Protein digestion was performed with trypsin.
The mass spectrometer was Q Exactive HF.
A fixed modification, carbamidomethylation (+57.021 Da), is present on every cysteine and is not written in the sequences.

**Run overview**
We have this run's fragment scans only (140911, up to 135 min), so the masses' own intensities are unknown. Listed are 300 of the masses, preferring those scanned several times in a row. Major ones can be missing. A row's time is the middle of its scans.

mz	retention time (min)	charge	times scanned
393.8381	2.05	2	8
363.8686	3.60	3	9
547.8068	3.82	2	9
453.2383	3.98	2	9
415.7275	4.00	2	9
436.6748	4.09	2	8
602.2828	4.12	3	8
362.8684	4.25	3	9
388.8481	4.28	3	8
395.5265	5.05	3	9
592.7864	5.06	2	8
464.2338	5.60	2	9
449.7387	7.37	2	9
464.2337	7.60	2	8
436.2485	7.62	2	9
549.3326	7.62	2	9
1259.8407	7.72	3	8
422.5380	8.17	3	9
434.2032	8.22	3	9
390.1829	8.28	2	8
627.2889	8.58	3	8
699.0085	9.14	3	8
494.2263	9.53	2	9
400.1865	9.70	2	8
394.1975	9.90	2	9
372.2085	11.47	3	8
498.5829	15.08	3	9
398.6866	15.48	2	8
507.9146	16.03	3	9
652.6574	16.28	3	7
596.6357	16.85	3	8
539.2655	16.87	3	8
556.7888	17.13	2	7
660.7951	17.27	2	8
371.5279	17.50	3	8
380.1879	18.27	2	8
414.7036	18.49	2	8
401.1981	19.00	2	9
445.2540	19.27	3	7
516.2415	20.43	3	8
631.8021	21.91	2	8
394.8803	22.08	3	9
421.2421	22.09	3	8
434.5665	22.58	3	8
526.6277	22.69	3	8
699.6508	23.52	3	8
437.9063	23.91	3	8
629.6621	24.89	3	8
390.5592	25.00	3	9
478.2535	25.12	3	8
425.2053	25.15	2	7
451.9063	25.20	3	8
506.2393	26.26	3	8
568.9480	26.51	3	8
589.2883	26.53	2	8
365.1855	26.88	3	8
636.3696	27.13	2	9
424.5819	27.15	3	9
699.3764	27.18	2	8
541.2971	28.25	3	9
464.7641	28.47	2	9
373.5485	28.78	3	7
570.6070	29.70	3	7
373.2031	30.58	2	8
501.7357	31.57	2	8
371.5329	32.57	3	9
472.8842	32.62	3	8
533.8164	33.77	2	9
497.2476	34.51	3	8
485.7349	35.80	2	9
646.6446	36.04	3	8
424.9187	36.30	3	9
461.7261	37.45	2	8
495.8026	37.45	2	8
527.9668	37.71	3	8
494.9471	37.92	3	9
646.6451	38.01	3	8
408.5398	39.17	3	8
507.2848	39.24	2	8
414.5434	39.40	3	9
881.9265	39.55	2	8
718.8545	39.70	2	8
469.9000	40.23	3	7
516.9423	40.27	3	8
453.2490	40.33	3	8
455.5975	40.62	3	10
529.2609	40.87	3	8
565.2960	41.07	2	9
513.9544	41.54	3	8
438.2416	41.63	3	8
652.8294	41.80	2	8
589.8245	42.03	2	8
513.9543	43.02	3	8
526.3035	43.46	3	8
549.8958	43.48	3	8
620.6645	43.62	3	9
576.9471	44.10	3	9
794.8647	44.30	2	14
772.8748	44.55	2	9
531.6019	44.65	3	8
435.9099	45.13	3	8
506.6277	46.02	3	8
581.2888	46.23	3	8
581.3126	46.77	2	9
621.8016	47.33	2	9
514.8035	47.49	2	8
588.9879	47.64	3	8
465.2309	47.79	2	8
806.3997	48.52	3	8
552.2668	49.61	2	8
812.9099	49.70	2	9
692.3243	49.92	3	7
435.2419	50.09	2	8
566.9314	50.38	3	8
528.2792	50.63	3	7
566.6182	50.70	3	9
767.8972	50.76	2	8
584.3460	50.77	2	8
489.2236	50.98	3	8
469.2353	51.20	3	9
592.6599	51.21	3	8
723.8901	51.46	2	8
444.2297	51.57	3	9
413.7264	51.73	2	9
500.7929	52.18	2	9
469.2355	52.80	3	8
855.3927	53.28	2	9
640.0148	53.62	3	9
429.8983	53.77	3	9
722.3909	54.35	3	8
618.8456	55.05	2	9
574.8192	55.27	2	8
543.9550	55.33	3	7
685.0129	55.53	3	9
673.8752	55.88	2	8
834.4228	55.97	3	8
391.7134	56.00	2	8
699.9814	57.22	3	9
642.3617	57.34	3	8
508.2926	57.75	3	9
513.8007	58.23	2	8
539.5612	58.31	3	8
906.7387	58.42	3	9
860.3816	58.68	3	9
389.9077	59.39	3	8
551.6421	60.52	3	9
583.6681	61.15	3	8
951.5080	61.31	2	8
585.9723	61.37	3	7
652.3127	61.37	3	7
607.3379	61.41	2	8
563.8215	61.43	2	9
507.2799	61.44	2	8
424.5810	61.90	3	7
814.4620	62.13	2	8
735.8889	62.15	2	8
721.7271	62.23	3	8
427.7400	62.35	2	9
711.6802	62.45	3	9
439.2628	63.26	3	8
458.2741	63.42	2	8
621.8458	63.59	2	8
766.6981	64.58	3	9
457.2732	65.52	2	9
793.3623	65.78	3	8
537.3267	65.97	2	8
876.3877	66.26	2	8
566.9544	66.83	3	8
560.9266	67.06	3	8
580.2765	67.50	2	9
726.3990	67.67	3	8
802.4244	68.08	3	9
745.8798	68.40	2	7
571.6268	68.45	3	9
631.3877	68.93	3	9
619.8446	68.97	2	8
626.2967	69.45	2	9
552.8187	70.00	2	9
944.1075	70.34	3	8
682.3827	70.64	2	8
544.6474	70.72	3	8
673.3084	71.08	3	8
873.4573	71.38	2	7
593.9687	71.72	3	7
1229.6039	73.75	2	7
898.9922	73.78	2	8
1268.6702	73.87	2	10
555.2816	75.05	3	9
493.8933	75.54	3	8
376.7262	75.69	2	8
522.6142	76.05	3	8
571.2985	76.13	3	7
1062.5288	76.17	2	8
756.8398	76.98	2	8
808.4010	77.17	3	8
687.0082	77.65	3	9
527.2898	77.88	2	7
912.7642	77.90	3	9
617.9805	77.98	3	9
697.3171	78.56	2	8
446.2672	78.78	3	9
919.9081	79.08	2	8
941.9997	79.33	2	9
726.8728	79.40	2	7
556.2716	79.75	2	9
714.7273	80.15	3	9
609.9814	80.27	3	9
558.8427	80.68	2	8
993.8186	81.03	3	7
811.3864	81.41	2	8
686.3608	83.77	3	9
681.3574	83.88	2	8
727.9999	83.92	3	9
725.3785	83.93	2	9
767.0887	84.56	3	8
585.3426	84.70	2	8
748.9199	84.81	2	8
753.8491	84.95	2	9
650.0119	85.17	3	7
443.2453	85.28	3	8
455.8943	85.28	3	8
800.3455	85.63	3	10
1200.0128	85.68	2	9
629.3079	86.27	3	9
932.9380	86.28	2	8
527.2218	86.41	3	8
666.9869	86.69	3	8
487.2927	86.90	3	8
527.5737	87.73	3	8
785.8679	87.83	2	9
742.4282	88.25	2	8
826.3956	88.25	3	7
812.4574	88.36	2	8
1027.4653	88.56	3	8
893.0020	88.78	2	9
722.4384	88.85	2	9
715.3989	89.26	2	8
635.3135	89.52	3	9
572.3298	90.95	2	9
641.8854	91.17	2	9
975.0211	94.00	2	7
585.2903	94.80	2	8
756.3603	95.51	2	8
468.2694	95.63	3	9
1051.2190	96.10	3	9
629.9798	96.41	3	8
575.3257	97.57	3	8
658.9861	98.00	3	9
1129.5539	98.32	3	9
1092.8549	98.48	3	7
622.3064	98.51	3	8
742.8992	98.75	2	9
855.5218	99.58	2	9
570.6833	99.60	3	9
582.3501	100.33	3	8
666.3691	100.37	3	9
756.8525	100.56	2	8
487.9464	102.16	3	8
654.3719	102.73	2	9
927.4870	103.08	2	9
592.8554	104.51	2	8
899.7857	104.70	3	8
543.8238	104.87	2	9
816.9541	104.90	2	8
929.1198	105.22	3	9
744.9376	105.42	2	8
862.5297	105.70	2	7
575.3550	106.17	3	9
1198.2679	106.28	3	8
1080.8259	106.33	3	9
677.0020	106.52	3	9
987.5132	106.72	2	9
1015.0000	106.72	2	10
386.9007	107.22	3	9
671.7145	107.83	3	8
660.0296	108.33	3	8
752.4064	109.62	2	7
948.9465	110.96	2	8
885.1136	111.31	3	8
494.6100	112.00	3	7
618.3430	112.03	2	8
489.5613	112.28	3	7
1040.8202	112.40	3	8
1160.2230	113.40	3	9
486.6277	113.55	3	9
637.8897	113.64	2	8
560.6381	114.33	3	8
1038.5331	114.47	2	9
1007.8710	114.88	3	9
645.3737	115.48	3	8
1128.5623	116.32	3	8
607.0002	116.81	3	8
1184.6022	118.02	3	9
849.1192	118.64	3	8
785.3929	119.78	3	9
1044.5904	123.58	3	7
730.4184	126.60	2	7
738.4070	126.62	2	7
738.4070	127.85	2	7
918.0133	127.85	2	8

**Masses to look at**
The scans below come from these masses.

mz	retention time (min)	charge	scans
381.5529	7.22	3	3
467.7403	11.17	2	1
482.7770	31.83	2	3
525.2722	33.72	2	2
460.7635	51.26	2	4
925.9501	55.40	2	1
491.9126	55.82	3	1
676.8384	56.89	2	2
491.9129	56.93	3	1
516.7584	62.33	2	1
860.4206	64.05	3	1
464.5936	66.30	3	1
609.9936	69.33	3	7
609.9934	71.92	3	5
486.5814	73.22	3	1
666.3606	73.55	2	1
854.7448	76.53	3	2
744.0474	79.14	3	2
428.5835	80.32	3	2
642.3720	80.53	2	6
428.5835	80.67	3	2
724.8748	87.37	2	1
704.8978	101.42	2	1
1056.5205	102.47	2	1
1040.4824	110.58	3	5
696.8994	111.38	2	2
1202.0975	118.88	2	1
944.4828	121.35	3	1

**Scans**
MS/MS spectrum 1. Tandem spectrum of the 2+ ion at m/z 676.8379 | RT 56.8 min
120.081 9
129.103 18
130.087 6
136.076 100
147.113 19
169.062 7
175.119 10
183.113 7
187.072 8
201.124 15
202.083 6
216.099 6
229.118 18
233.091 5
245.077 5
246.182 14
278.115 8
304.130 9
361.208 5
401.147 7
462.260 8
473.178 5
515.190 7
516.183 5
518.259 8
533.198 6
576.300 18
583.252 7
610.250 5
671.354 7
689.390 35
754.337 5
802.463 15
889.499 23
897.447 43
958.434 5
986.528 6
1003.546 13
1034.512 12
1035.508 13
Best candidate: EGYNSLLNTDVK [99%]
What each peak is:
m/z 129.103: y(1)-H2O
m/z 130.087: y(1)-NH3
m/z 136.076: imm Y
m/z 147.113: y(1)
m/z 169.062: b(2)-H2O
m/z 183.113: int(SL-H2O)
m/z 187.072: b(2)
m/z 201.124: int(SL)
m/z 202.083: int(NS)
m/z 216.099: int(NT)
m/z 246.182: y(2)
m/z 278.115: int(YN)
m/z 361.208: y(3)
m/z 462.260: y(4)
m/z 533.198: b(5)-H2O
m/z 576.300: y(5)
m/z 689.390: y(6)
m/z 802.463: y(7)
m/z 889.499: y(8)
m/z 986.528: y(9)-NH3
m/z 1003.546: y(9)

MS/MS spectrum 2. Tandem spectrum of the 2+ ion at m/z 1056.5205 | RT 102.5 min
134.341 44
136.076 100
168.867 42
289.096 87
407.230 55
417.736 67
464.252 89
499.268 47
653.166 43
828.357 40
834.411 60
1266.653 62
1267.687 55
Best candidate: CGASVEELGDQYILLGPYK [60%]
What each peak is:
m/z 136.076: imm Y
m/z 289.096: b(3)
m/z 407.230: y(3)
m/z 464.252: y(4)
m/z 828.357: b(8)-H2O
m/z 1266.653: y(11)

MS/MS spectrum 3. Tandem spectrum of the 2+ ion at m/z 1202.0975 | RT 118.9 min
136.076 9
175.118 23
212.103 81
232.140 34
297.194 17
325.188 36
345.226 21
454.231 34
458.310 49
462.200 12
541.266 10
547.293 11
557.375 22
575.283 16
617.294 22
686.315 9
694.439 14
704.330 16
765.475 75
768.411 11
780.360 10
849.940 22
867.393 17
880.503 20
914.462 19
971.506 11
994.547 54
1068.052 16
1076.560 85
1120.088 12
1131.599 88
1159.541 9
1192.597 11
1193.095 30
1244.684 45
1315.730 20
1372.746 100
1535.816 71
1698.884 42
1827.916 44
Best candidate: YSPNARYYGSLHNDAHVILGR [99%]
What each peak is:
m/z 136.076: imm Y
m/z 175.118: y(1)
m/z 212.103: int(PN)
m/z 232.140: y(2)
m/z 345.226: y(3)
m/z 458.310: y(4)
m/z 462.200: b(4)
m/z 557.375: y(5)
m/z 694.439: y(6)
m/z 765.475: y(7)
m/z 880.503: y(8)
m/z 971.506: y(17)²⁺
m/z 994.547: y(9)
m/z 1068.052: y(19)-H2O²⁺
m/z 1131.599: y(10)
m/z 1193.095: prec-H2O²⁺
m/z 1244.684: y(11)

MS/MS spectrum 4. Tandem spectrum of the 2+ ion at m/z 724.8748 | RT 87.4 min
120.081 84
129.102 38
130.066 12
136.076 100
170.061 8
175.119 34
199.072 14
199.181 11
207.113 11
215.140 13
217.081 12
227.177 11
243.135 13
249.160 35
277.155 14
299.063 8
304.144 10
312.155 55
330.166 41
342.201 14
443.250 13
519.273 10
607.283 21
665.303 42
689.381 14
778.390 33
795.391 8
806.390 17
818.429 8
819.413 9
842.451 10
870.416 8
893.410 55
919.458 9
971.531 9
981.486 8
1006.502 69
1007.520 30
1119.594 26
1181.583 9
Best candidate: DTLIIDIGSCSVR [99%]
What each peak is:
m/z 175.119: y(1)
m/z 199.072: b(2)-H2O
m/z 199.181: int(LI-CO)
m/z 215.140: int(TL)
m/z 217.081: b(2)
m/z 227.177: int(LI)
m/z 312.155: b(3)-H2O
m/z 330.166: b(3)
m/z 342.201: int(IID)
m/z 443.250: b(4)
m/z 665.303: y(6)
m/z 778.390: y(7)
m/z 893.410: y(8)
m/z 1006.502: y(9)
m/z 1119.594: y(10)

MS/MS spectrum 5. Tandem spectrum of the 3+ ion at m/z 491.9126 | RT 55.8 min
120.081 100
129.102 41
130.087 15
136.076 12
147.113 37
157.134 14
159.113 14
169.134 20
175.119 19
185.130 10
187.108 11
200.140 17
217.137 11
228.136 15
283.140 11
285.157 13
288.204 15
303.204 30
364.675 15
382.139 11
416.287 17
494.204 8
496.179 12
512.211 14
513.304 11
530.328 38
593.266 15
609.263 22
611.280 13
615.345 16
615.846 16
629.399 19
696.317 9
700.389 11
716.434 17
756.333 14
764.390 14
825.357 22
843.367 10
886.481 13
Best candidate: SGHETVVDM[Oxidation]LLEK [90%]
What each peak is:
m/z 129.102: y(1)-H2O
m/z 130.087: y(1)-NH3
m/z 147.113: y(1)
m/z 494.204: b(5)-H2O
m/z 512.211: b(5)
m/z 593.266: b(6)-H2O
m/z 611.280: b(6)
m/z 700.389: y(6)-CH4SO
m/z 764.390: y(6)

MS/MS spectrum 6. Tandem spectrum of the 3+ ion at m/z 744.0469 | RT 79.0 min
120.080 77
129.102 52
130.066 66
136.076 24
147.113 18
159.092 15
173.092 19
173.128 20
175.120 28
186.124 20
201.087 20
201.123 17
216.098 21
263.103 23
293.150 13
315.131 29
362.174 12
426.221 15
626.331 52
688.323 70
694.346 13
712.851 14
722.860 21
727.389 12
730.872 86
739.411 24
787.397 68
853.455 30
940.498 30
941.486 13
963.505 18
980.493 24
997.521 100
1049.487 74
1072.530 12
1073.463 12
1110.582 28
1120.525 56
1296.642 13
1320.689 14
Best candidate: RTDSIDVFDALGSNITVNHR [99%]
What each peak is:
m/z 120.080: imm F
m/z 173.128: int(SI-CO)
m/z 175.120: y(1)
m/z 201.123: int(SI)
m/z 263.103: int(FD)
m/z 426.221: y(3)
m/z 626.331: y(5)
m/z 688.323: b(6)
m/z 739.411: y(6)
m/z 787.397: b(7)
m/z 853.455: y(7)
m/z 940.498: y(8)
m/z 980.493: y(9)-NH3
m/z 997.521: y(9)
m/z 1049.487: b(9)
m/z 1110.582: y(10)
m/z 1120.525: b(10)
m/z 1296.642: y(12)

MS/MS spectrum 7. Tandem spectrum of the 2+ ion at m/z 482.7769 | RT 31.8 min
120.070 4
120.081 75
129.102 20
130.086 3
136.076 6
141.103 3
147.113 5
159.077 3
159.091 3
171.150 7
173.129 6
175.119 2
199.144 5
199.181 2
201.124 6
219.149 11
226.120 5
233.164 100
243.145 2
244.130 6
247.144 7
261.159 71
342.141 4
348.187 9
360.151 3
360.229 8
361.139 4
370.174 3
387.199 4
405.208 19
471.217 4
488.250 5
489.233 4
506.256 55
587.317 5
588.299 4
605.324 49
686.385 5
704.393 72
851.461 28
Best candidate: IFVVTGSNK [99%]
What each peak is:
m/z 120.081: imm F
m/z 129.102: y(1)-H2O
m/z 130.086: y(1)-NH3
m/z 147.113: y(1)
m/z 159.077: int(TG)
m/z 171.150: int(VV-CO)
m/z 173.129: int(VT-CO)
m/z 199.144: int(VV)
m/z 201.124: int(VT)
m/z 219.149: int(FV-CO)
m/z 233.164: a(2)
m/z 243.145: y(2)-H2O
m/z 244.130: y(2)-NH3
m/z 247.144: int(FV)
m/z 261.159: b(2)
m/z 348.187: y(3)
m/z 360.151: int(TGSN)
m/z 360.229: b(3)
m/z 387.199: y(4)-H2O
m/z 405.208: y(4)
m/z 488.250: y(5)-H2O
m/z 489.233: y(5)-NH3
m/z 506.256: y(5)
m/z 587.317: y(6)-H2O
m/z 588.299: y(6)-NH3
m/z 605.324: y(6)
m/z 686.385: b(7)-H2O
m/z 704.393: b(7)
m/z 851.461: y(8)

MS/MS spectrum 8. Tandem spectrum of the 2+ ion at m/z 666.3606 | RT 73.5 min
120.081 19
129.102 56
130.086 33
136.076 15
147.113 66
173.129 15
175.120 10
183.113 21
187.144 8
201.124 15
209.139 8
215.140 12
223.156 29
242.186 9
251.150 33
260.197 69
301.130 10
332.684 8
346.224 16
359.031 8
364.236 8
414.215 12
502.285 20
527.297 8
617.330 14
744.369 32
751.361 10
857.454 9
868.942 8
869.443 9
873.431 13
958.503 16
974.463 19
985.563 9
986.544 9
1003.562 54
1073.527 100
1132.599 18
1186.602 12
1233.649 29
Best candidate: unassigned

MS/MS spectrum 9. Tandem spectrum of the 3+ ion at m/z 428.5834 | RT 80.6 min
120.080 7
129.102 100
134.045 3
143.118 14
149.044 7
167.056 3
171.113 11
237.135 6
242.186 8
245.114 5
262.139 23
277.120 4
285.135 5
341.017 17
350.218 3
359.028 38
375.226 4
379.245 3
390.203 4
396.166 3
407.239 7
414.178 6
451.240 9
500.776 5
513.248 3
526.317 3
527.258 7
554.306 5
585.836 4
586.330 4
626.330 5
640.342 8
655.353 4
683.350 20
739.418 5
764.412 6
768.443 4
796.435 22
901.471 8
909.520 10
Best candidate: LGLVHFEILKD [99%]
What each peak is:
m/z 120.080: imm F
m/z 134.045: y(1)
m/z 143.118: a(2)
m/z 171.113: b(2)
m/z 245.114: y(2)-NH3
m/z 262.139: y(2)
m/z 350.218: int(LVH)
m/z 375.226: y(3)
m/z 390.203: int(FEI)
m/z 396.166: int(HFE-H2O)
m/z 407.239: int(GLVH)
m/z 414.178: int(HFE)
m/z 451.240: y(7)²⁺
m/z 500.776: y(8)²⁺
m/z 513.248: int(VHFE)
m/z 527.258: int(HFEI)
m/z 764.412: y(6)
m/z 768.443: a(7)
m/z 796.435: b(7)
m/z 901.471: y(7)
m/z 909.520: b(8)

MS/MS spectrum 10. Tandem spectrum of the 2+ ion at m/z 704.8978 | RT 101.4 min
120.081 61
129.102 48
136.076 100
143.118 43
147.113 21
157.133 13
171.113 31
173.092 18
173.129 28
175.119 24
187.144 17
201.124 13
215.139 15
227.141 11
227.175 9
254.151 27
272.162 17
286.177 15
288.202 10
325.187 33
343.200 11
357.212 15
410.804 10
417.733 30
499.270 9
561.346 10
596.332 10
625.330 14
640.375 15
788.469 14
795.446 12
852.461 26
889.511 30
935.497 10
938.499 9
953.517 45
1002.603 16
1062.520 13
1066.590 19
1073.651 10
Best candidate: AVTALTGGIAM[Oxidation]LFK [99%]
What each peak is:
m/z 120.081: imm F
m/z 129.102: y(1)-H2O
m/z 143.118: a(2)
m/z 147.113: y(1)
m/z 171.113: b(2)
m/z 173.092: int(TA)
m/z 173.129: int(VT-CO)
m/z 187.144: int(LT-CO)
m/z 201.124: int(VT)
m/z 215.139: int(LT)
m/z 254.151: b(3)-H2O
m/z 272.162: b(3)
m/z 286.177: int(TAL)
m/z 325.187: b(4)-H2O
m/z 343.200: b(4)
m/z 596.332: b(7)-H2O
m/z 625.330: y(5)
m/z 788.469: y(8)-CH4SO
m/z 795.446: y(7)
m/z 852.461: y(8)
m/z 889.511: y(9)-CH4SO
m/z 935.497: y(9)-H2O
m/z 953.517: y(9)
m/z 1002.603: y(10)-CH4SO
m/z 1066.590: y(10)

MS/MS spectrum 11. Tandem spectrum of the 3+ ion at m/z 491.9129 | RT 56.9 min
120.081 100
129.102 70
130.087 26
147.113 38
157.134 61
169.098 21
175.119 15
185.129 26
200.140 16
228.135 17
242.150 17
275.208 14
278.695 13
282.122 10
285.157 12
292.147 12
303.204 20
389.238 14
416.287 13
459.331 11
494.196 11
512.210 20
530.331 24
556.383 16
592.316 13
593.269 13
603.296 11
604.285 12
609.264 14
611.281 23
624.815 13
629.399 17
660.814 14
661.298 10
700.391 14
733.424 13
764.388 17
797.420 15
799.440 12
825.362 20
The same precursor as scan 5. Shared peaks include scan 5's b(5), b(6), y(1) and y(6).
Best candidate: SGHETVVDM[Oxidation]LLEK [99%]
What each peak is:
m/z 129.102: y(1)-H2O
m/z 130.087: y(1)-NH3
m/z 147.113: y(1)
m/z 282.122: b(3)
m/z 389.238: y(3)
m/z 494.196: b(5)-H2O
m/z 512.210: b(5)
m/z 593.269: b(6)-H2O
m/z 611.281: b(6)
m/z 700.391: y(6)-CH4SO
m/z 764.388: y(6)
m/z 825.362: b(8)

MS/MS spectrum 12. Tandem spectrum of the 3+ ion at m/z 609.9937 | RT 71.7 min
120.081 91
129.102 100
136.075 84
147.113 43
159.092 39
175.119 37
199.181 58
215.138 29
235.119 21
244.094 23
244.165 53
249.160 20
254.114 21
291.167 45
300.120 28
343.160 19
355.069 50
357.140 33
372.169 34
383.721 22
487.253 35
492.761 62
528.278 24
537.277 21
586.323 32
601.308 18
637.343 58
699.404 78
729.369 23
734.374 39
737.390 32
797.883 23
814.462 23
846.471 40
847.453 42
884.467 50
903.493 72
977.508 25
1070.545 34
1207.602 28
Best candidate: LLEKHHWFSLFNTR [90%]
What each peak is:
m/z 120.081: imm F
m/z 159.092: imm W
m/z 175.119: y(1)
m/z 199.181: a(2)
m/z 537.277: y(4)
m/z 637.343: b(10)-H2O²⁺
m/z 737.390: y(6)
m/z 884.467: y(7)
m/z 1070.545: y(8)
m/z 1207.602: y(9)

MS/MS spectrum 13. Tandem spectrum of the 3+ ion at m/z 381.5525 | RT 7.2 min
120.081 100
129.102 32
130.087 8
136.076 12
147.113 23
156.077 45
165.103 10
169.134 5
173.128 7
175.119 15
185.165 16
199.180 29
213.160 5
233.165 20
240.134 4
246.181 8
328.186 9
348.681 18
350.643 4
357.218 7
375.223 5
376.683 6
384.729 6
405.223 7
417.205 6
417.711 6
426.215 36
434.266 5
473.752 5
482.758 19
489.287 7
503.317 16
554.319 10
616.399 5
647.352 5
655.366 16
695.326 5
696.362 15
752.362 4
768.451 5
Best candidate: FQVITHNKR [90%]
What each peak is:
m/z 120.081: imm F
m/z 175.119: y(1)
m/z 328.186: y(5)²⁺
m/z 384.729: y(6)²⁺
m/z 434.266: y(7)²⁺
m/z 489.287: y(8)-H2O²⁺
m/z 554.319: y(4)
m/z 655.366: y(5)
m/z 768.451: y(6)

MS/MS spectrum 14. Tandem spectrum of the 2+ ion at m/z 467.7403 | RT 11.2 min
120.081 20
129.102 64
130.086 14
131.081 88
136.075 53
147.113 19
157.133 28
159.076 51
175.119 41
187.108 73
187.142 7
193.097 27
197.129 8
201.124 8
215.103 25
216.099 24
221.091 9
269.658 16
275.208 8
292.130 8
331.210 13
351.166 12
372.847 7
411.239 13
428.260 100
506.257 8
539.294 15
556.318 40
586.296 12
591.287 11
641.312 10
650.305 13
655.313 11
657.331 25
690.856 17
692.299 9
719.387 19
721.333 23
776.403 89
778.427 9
Best candidate: SAGYQPGVR [99%]
What each peak is:
m/z 131.081: a(2)
m/z 136.075: imm Y
m/z 159.076: b(2)
m/z 175.119: y(1)
m/z 193.097: int(GY-CO)
m/z 216.099: b(3)
m/z 221.091: int(GY)
m/z 292.130: int(YQ)
m/z 331.210: y(3)
m/z 411.239: y(4)-NH3
m/z 428.260: y(4)
m/z 539.294: y(5)-NH3
m/z 556.318: y(5)
m/z 719.387: y(6)
m/z 776.403: y(7)

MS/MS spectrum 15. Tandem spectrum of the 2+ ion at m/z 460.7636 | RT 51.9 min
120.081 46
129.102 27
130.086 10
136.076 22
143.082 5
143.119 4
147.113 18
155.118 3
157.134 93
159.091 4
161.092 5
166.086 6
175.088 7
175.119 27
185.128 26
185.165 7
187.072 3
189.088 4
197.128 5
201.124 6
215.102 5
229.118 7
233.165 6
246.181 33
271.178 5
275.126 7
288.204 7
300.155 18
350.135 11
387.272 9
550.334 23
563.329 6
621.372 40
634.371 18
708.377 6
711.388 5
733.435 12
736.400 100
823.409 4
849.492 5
Best candidate: ALDAYVIR [99%]
What each peak is:
m/z 136.076: imm Y
m/z 157.134: a(2)
m/z 175.119: y(1)
m/z 185.128: b(2)
m/z 187.072: int(DA)
m/z 201.124: int(LD-CO)
m/z 229.118: int(LD)
m/z 271.178: y(2)-NH3
m/z 288.204: y(2)
m/z 300.155: b(3)
m/z 350.135: int(DAY)
m/z 387.272: y(3)
m/z 550.334: y(4)
m/z 621.372: y(5)
m/z 736.400: y(6)

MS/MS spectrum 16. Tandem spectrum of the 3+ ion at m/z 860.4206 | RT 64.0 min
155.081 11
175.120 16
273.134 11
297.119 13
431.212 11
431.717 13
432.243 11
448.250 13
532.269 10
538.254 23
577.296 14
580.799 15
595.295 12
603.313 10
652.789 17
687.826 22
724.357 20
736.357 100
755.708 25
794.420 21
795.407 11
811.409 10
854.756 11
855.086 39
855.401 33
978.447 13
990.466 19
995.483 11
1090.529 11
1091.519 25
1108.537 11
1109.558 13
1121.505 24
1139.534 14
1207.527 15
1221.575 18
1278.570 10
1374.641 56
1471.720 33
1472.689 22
Best candidate: QADPHGKFNLPPGVMEHFETATR [90%]
What each peak is:
m/z 155.081: int(PG)
m/z 175.120: y(1)
m/z 297.119: b(3)-H2O
m/z 431.212: y(7)²⁺
m/z 448.250: y(4)
m/z 577.296: y(5)
m/z 603.313: b(11)²⁺
m/z 687.826: y(12)²⁺
m/z 724.357: y(6)
m/z 736.357: y(13)²⁺
m/z 795.407: b(15)²⁺
m/z 854.756: prec-NH3³⁺
m/z 978.447: b(9)-NH3
m/z 990.466: y(8)
m/z 995.483: b(9)
m/z 1090.529: b(10)-H2O
m/z 1091.519: b(10)-NH3
m/z 1108.537: b(10)
m/z 1121.505: y(9)
m/z 1374.641: y(12)
m/z 1471.720: y(13)

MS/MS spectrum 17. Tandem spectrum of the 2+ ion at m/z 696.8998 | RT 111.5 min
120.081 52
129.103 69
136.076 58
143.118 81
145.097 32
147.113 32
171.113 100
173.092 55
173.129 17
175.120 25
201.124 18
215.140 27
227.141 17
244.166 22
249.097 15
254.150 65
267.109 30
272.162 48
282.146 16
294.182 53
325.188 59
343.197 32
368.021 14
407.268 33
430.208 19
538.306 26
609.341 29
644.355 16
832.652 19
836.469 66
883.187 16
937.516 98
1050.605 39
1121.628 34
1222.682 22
Compared with scan 10, the neutral mass is about 16.00 Da lighter. Recurring here: scan 10's b(2), b(3), b(4) and y(1). Moved by the same mass: scan 10's y(5) to 609.341, y(8) to 836.469, y(9) to 937.516, y(10) to 1050.605.
Best candidate: AVTALTGGIAMLFK [99%]
What each peak is:
m/z 120.081: imm F
m/z 129.103: y(1)-H2O
m/z 143.118: a(2)
m/z 145.097: int(TA-CO)
m/z 147.113: y(1)
m/z 171.113: b(2)
m/z 173.092: int(TA)
m/z 173.129: int(VT-CO)
m/z 201.124: int(VT)
m/z 215.140: int(LT)
m/z 244.166: a(3)
m/z 254.150: b(3)-H2O
m/z 272.162: b(3)
m/z 294.182: y(2)
m/z 325.188: b(4)-H2O
m/z 343.197: b(4)
m/z 407.268: y(3)
m/z 538.306: y(4)
m/z 609.341: y(5)
m/z 836.469: y(8)
m/z 937.516: y(9)
m/z 1050.605: y(10)
m/z 1121.628: y(11)
m/z 1222.682: y(12)

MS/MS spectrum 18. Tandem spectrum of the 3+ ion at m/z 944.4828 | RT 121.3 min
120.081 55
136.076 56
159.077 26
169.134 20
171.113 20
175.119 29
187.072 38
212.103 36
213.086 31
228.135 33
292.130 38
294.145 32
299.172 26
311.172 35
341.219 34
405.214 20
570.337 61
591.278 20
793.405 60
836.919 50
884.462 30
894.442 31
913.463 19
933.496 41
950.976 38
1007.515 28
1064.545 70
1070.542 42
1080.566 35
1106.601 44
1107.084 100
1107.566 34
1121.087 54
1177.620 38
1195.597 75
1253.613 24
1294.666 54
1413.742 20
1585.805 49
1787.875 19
Best candidate: GESGFLINLIDSPGHVDFSSEVTAALR [99%]
What each peak is:
m/z 120.081: imm F
m/z 159.077: a(2)
m/z 175.119: y(1)
m/z 187.072: b(2)
m/z 228.135: int(IN)
m/z 292.130: int(SGF)
m/z 341.219: int(LIN)
m/z 405.214: int(SGFL)
m/z 591.278: b(6)
m/z 793.405: y(15)²⁺
m/z 836.919: y(16)²⁺
m/z 894.442: y(17)²⁺
m/z 913.463: b(9)-H2O
m/z 933.496: y(9)
m/z 950.976: y(18)²⁺
m/z 1007.515: y(19)²⁺
m/z 1064.545: y(20)²⁺
m/z 1080.566: y(10)
m/z 1121.087: y(21)²⁺
m/z 1177.620: y(22)²⁺
m/z 1195.597: y(11)
m/z 1294.666: y(12)
m/z 1585.805: y(15)
m/z 1787.875: y(17)

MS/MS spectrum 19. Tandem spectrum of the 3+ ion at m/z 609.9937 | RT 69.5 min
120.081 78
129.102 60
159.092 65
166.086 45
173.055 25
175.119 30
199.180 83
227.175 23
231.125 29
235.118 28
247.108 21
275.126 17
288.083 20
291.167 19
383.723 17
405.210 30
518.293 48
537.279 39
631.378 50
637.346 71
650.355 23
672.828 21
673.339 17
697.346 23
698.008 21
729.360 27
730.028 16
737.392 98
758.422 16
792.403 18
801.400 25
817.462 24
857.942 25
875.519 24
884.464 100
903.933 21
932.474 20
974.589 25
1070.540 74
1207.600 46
The same precursor as scan 12, but 2 min earlier. Recurring here: that scan's y(1), y(4), y(6), y(7), y(8) and y(9).
Best candidate: LLEKHHWFSLFNTR [99%]
What each peak is:
m/z 120.081: imm F
m/z 159.092: imm W
m/z 175.119: y(1)
m/z 199.180: a(2)
m/z 227.175: b(2)
m/z 275.126: int(HH)
m/z 537.279: y(4)
m/z 637.346: b(10)-H2O²⁺
m/z 650.355: y(5)
m/z 672.828: y(10)²⁺
m/z 737.392: y(6)
m/z 792.403: y(12)-H2O²⁺
m/z 801.400: y(12)²⁺
m/z 857.942: y(13)²⁺
m/z 884.464: y(7)
m/z 1070.540: y(8)
m/z 1207.600: y(9)
Likely interfering peptide: DGDDWILNGSK, charge 2, m/z 610.28; its peaks: b(2) 173.055, b(3) 288.083, y(3) 291.167, y(4) 405.210, y(5) 518.293, y(6) 631.378

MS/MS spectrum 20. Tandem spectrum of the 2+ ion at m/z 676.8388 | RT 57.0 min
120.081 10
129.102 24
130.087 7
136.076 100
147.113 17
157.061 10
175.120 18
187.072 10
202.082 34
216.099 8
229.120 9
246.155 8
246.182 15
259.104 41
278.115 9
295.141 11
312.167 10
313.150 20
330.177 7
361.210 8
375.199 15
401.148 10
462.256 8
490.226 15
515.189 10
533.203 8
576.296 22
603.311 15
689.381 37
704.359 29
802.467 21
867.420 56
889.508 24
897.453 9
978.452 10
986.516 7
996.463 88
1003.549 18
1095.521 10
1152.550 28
The same precursor as scan 1 and at about the same time. Shared peaks include scan 1's y(2), y(3), y(4), y(5), y(6), y(7), y(8) and y(9).
Best candidate: EGYNSLLNTDVK [99%]
What each peak is:
m/z 129.102: y(1)-H2O
m/z 130.087: y(1)-NH3
m/z 136.076: imm Y
m/z 147.113: y(1)
m/z 187.072: b(2)
m/z 246.182: y(2)
m/z 361.210: y(3)
m/z 462.256: y(4)
m/z 533.203: b(5)-H2O
m/z 576.296: y(5)
m/z 603.311: y(11)-H2O²⁺
m/z 689.381: y(6)
m/z 802.467: y(7)
m/z 889.508: y(8)
m/z 986.516: y(9)-NH3
m/z 1003.549: y(9)

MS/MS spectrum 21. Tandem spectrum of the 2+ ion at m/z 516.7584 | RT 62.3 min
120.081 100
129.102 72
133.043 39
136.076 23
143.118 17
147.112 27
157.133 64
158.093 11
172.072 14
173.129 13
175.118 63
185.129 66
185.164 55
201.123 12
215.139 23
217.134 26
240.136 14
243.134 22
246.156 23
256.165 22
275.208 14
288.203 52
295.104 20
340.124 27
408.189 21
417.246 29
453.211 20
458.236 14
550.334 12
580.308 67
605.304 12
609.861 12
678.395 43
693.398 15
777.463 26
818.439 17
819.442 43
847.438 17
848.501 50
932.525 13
Best candidate: [Gln->pyro-Glu]-QGGNIYEIR [99%]
What each peak is:
m/z 136.076: imm Y
m/z 158.093: y(1)-NH3
m/z 175.118: y(1)
m/z 288.203: y(2)
m/z 340.124: b(4)
m/z 417.246: y(3)
m/z 453.211: b(5)
m/z 580.308: y(4)
m/z 693.398: y(5)
m/z 847.438: y(7)-NH3

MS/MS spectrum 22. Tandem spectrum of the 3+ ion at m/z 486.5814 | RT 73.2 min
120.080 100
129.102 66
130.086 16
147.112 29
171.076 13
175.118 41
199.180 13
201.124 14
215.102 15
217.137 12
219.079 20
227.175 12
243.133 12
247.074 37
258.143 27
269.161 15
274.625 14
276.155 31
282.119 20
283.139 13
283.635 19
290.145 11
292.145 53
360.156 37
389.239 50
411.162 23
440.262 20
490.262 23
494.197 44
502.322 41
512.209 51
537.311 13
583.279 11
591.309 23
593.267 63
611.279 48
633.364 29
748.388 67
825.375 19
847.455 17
Compared with scan 5, the neutral mass is about 15.99 Da lighter. Recurring here: scan 5's b(5), b(6) and y(1). Moved by the same mass: that scan's y(6) to 748.388.
Best candidate: SGHETVVDMLLEK [99%]
What each peak is:
m/z 129.102: y(1)-H2O
m/z 130.086: y(1)-NH3
m/z 147.112: y(1)
m/z 199.180: int(LL-CO)
m/z 201.124: int(TV)
m/z 215.102: int(VD)
m/z 219.079: int(DM-CO)
m/z 227.175: int(LL)
m/z 243.133: int(LE)
m/z 247.074: int(DM)
m/z 258.143: y(2)-H2O
m/z 276.155: y(2)
m/z 282.119: b(3)
m/z 360.156: int(DML)
m/z 389.239: y(3)
m/z 411.162: b(4)
m/z 494.197: b(5)-H2O
m/z 502.322: y(4)
m/z 512.209: b(5)
m/z 583.279: a(6)
m/z 593.267: b(6)-H2O
m/z 611.279: b(6)
m/z 633.364: y(5)
m/z 748.388: y(6)
m/z 825.375: b(8)
m/z 847.455: y(7)

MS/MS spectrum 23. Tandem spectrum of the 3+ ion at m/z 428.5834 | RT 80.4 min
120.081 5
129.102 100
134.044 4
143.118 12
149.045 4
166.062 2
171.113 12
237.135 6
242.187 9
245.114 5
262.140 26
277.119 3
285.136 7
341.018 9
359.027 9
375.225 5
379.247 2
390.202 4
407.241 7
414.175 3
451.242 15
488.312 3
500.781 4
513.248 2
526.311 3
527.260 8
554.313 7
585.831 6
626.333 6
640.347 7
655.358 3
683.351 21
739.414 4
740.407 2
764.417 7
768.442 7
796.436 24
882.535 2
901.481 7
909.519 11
Same precursor as scan 9 and at about the same time. Shared peaks include scan 9's b(8), y(1), y(2), y(3), y(6), y(7), y(7)²⁺ and y(8)²⁺.
Best candidate: LGLVHFEILKD [99%]
What each peak is:
m/z 120.081: imm F
m/z 134.044: y(1)
m/z 143.118: a(2)
m/z 171.113: b(2)
m/z 245.114: y(2)-NH3
m/z 262.140: y(2)
m/z 375.225: y(3)
m/z 390.202: int(FEI)
m/z 407.241: int(GLVH)
m/z 414.175: int(HFE)
m/z 451.242: y(7)²⁺
m/z 488.312: y(4)
m/z 500.781: y(8)²⁺
m/z 513.248: int(VHFE)
m/z 527.260: int(HFEI)
m/z 585.831: y(10)²⁺
m/z 764.417: y(6)
m/z 768.442: a(7)
m/z 796.436: b(7)
m/z 901.481: y(7)
m/z 909.519: b(8)

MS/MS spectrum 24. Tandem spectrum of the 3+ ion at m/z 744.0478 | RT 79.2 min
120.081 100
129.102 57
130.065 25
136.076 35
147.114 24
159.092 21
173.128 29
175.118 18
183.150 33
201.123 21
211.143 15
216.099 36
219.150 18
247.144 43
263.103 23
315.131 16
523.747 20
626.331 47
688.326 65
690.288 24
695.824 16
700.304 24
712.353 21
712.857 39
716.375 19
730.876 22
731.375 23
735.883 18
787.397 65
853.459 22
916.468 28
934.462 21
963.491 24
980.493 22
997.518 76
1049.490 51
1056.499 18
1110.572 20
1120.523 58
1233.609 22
Same precursor as scan 6 and at about the same time. The peaks in common include that scan's b(6), b(7), b(9), b(10), y(1), y(5), y(7) and y(9).
Best candidate: RTDSIDVFDALGSNITVNHR [90%]
What each peak is:
m/z 120.081: imm F
m/z 173.128: int(SI-CO)
m/z 175.118: y(1)
m/z 201.123: int(SI)
m/z 219.150: int(VF-CO)
m/z 247.144: int(VF)
m/z 263.103: int(FD)
m/z 626.331: y(5)
m/z 688.326: b(6)
m/z 787.397: b(7)
m/z 853.459: y(7)
m/z 934.462: b(8)
m/z 980.493: y(9)-NH3
m/z 997.518: y(9)
m/z 1049.490: b(9)
m/z 1120.523: b(10)
m/z 1233.609: b(11)

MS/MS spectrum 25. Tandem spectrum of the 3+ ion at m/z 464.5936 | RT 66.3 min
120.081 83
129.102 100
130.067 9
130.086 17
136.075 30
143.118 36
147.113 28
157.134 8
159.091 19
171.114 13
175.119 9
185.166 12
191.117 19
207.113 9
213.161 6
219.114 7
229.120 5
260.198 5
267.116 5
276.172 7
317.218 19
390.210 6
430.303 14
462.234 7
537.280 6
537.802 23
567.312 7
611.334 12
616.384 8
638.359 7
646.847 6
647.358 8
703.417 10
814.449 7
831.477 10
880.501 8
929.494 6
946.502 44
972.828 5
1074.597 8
Best candidate: VAFKDQSWLGLK [99%]
What each peak is:
m/z 120.081: imm F
m/z 129.102: y(1)-H2O
m/z 130.086: y(1)-NH3
m/z 143.118: a(2)
m/z 147.113: y(1)
m/z 159.091: imm W
m/z 171.114: b(2)
m/z 191.117: int(AF-CO)
m/z 219.114: int(AF)
m/z 260.198: y(2)
m/z 276.172: int(FK)
m/z 317.218: y(3)
m/z 430.303: y(4)
m/z 462.234: int(AFKD)
m/z 537.802: y(9)²⁺
m/z 611.334: y(10)²⁺
m/z 616.384: y(5)
m/z 703.417: y(6)
m/z 814.449: y(7)-NH3
m/z 831.477: y(7)
m/z 946.502: y(8)
m/z 1074.597: y(9)

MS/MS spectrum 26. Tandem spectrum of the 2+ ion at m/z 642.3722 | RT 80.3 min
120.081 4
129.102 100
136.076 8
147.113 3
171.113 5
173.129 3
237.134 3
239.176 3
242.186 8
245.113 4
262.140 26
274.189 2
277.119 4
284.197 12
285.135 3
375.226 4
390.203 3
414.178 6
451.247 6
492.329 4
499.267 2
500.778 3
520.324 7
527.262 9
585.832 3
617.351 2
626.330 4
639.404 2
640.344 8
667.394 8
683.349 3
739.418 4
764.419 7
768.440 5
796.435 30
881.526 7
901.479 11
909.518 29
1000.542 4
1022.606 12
The same neutral mass as scan 9, in a different charge state and at about the same time. The peaks in common include scan 9's b(7), b(8), y(2), y(3), y(6), y(7), y(7)²⁺ and y(8)²⁺.
Best candidate: LGLVHFEILKD [99%]
What each peak is:
m/z 120.081: imm F
m/z 171.113: b(2)
m/z 237.134: int(VH)
m/z 242.186: int(LK)
m/z 245.113: y(2)-NH3
m/z 262.140: y(2)
m/z 277.119: int(FE)
m/z 284.197: b(3)
m/z 285.135: int(HF)
m/z 375.226: y(3)
m/z 390.203: int(FEI)
m/z 414.178: int(HFE)
m/z 451.247: y(7)²⁺
m/z 492.329: a(5)
m/z 500.778: y(8)²⁺
m/z 520.324: b(5)
m/z 527.262: int(HFEI)
m/z 585.832: y(10)²⁺
m/z 617.351: y(5)
m/z 667.394: b(6)
m/z 764.419: y(6)
m/z 768.440: a(7)
m/z 796.435: b(7)
m/z 881.526: a(8)
m/z 901.479: y(7)
m/z 909.518: b(8)
m/z 1000.542: y(8)
m/z 1022.606: b(9)

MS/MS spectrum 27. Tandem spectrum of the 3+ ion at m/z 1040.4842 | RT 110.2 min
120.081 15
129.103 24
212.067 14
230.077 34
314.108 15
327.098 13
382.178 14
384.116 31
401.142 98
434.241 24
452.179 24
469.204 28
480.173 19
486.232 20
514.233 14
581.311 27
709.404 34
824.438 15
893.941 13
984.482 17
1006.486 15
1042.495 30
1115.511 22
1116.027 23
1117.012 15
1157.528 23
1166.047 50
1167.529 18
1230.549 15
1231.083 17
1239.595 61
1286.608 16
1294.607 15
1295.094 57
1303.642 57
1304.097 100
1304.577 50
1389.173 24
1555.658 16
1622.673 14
Best candidate: unknown

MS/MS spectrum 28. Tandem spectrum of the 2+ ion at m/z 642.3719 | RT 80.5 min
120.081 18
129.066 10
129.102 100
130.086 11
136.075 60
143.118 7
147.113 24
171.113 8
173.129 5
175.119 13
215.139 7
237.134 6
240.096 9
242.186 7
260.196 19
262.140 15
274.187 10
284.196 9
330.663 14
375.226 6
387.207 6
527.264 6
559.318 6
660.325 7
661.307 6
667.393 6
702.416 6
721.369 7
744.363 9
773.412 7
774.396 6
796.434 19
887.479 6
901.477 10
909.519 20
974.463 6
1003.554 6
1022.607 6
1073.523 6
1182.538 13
Same precursor as scan 26 and at about the same time. Recurring here: scan 26's b(3), b(6), b(7), b(8), b(9), y(2), y(3) and y(7).
Best candidate: LGLVHFEILKD [99%]
What each peak is:
m/z 120.081: imm F
m/z 143.118: a(2)
m/z 171.113: b(2)
m/z 262.140: y(2)
m/z 284.196: b(3)
m/z 375.226: y(3)
m/z 527.264: int(HFEI)
m/z 667.393: b(6)
m/z 796.434: b(7)
m/z 901.477: y(7)
m/z 909.519: b(8)
m/z 1022.607: b(9)

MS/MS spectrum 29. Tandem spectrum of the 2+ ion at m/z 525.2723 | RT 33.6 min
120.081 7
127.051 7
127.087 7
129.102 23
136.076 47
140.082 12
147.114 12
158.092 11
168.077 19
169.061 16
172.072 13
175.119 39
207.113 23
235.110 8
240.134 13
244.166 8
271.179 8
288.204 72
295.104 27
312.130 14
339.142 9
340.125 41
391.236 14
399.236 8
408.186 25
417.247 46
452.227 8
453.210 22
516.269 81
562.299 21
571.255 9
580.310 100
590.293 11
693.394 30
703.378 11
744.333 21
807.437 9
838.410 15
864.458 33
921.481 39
Against scan 21, the neutral mass is about 17.03 Da heavier. Shared peaks include that scan's y(1), y(2), y(3), y(4) and y(5).
Best candidate: QGGNIYEIR [99%]
What each peak is:
m/z 136.076: imm Y
m/z 158.092: a(2)
m/z 168.077: b(2)-H2O
m/z 169.061: b(2)-NH3
m/z 172.072: int(GN)
m/z 175.119: y(1)
m/z 271.179: y(2)-NH3
m/z 288.204: y(2)
m/z 339.142: b(4)-H2O
m/z 340.125: b(4)-NH3
m/z 399.236: y(3)-H2O
m/z 417.247: y(3)
m/z 452.227: b(5)-H2O
m/z 453.210: b(5)-NH3
m/z 516.269: prec-H2O²⁺
m/z 562.299: y(4)-H2O
m/z 580.310: y(4)
m/z 693.394: y(5)
m/z 744.333: b(7)-H2O
m/z 807.437: y(6)
m/z 864.458: y(7)
m/z 921.481: y(8)

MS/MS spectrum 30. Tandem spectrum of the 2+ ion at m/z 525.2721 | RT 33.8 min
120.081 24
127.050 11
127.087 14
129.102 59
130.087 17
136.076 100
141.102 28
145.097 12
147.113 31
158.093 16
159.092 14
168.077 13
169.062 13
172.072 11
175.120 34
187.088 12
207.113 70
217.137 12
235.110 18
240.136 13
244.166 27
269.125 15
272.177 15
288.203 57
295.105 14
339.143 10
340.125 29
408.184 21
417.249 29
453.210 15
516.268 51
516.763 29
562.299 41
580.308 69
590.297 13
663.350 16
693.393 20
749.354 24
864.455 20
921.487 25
Same precursor as scan 29 and at about the same time. Recurring here: scan 29's y(1), y(2), y(3), y(4), y(5), y(7) and y(8).
Best candidate: QGGNIYEIR [99%]
What each peak is:
m/z 136.076: imm Y
m/z 158.093: a(2)
m/z 168.077: b(2)-H2O
m/z 169.062: b(2)-NH3
m/z 172.072: int(GN)
m/z 175.120: y(1)
m/z 288.203: y(2)
m/z 339.143: b(4)-H2O
m/z 340.125: b(4)-NH3
m/z 417.249: y(3)
m/z 453.210: b(5)-NH3
m/z 516.268: prec-H2O²⁺
m/z 516.763: prec-NH3²⁺
m/z 562.299: y(4)-H2O
m/z 580.308: y(4)
m/z 693.393: y(5)
m/z 864.455: y(7)
m/z 921.487: y(8)

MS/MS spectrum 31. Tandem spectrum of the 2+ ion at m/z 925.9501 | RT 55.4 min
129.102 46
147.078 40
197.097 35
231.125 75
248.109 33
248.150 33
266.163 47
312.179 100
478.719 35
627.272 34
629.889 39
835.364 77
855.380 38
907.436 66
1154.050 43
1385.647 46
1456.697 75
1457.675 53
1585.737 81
Best candidate: KHEAIETDIFAYEER [60%]
What each peak is:
m/z 248.150: b(2)-H2O
m/z 266.163: b(2)
m/z 1385.647: y(11)
m/z 1456.697: y(12)
m/z 1585.737: y(13)

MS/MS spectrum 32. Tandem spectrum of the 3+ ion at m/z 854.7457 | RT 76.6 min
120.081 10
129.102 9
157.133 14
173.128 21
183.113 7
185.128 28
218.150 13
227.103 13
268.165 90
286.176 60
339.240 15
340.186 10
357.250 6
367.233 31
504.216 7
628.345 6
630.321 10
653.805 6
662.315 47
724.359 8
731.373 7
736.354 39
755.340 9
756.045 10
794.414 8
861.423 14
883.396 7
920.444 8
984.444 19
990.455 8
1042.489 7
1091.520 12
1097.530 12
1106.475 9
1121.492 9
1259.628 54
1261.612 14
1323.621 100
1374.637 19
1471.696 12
Against scan 16, the neutral mass is about 17.02 Da lighter. Shared peaks include scan 16's y(6), y(8), y(9), y(12), y(13) and y(13)²⁺. Moved by the same mass: that scan's b(10) to 1091.520.
Best candidate: [Gln->pyro-Glu]-QADPHGKFNLPPGVMEHFETATR [90%]
What each peak is:
m/z 120.081: imm F
m/z 724.359: y(6)
m/z 736.354: y(13)²⁺
m/z 861.423: y(7)
m/z 984.444: b(18)-H2O²⁺
m/z 990.455: y(8)
m/z 1091.520: b(10)
m/z 1121.492: y(9)
m/z 1374.637: y(12)
m/z 1471.696: y(13)
Likely interfering peptide: ALTVPELTQQM[Oxidation]FDAK, charge 2, m/z 854.43; its peaks: b(2) 185.128, y(2) 218.150, b(3) 286.176, y(6) 755.340, y(7) 883.396, y(9) 1097.530, y(11) 1323.621

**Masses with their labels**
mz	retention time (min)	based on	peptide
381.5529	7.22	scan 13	FQVITHNKR
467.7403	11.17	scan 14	SAGYQPGVR
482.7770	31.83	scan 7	IFVVTGSNK
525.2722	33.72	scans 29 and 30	QGGNIYEIR
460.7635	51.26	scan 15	ALDAYVIR
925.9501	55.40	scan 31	KHEAIETDIFAYEER (uncertain)
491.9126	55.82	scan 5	SGHETVVDM[Oxidation]LLEK
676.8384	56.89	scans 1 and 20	EGYNSLLNTDVK
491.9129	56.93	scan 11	SGHETVVDM[Oxidation]LLEK
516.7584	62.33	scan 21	[Gln->pyro-Glu]-QGGNIYEIR
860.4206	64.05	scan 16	QADPHGKFNLPPGVMEHFETATR
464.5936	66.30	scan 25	VAFKDQSWLGLK
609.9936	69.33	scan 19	LLEKHHWFSLFNTR
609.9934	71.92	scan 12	LLEKHHWFSLFNTR
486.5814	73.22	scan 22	SGHETVVDMLLEK
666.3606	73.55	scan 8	unlabelled
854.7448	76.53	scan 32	[Gln->pyro-Glu]-QADPHGKFNLPPGVMEHFETATR
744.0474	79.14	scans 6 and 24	RTDSIDVFDALGSNITVNHR
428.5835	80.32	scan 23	LGLVHFEILKD
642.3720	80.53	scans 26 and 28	LGLVHFEILKD
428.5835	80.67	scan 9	LGLVHFEILKD
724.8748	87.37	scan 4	DTLIIDIGSCSVR
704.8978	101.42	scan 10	AVTALTGGIAM[Oxidation]LFK
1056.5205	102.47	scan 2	CGASVEELGDQYILLGPYK (uncertain)
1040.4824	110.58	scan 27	unlabelled
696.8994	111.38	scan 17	AVTALTGGIAMLFK
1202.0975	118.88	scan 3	YSPNARYYGSLHNDAHVILGR
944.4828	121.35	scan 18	GESGFLINLIDSPGHVDFSSEVTAALR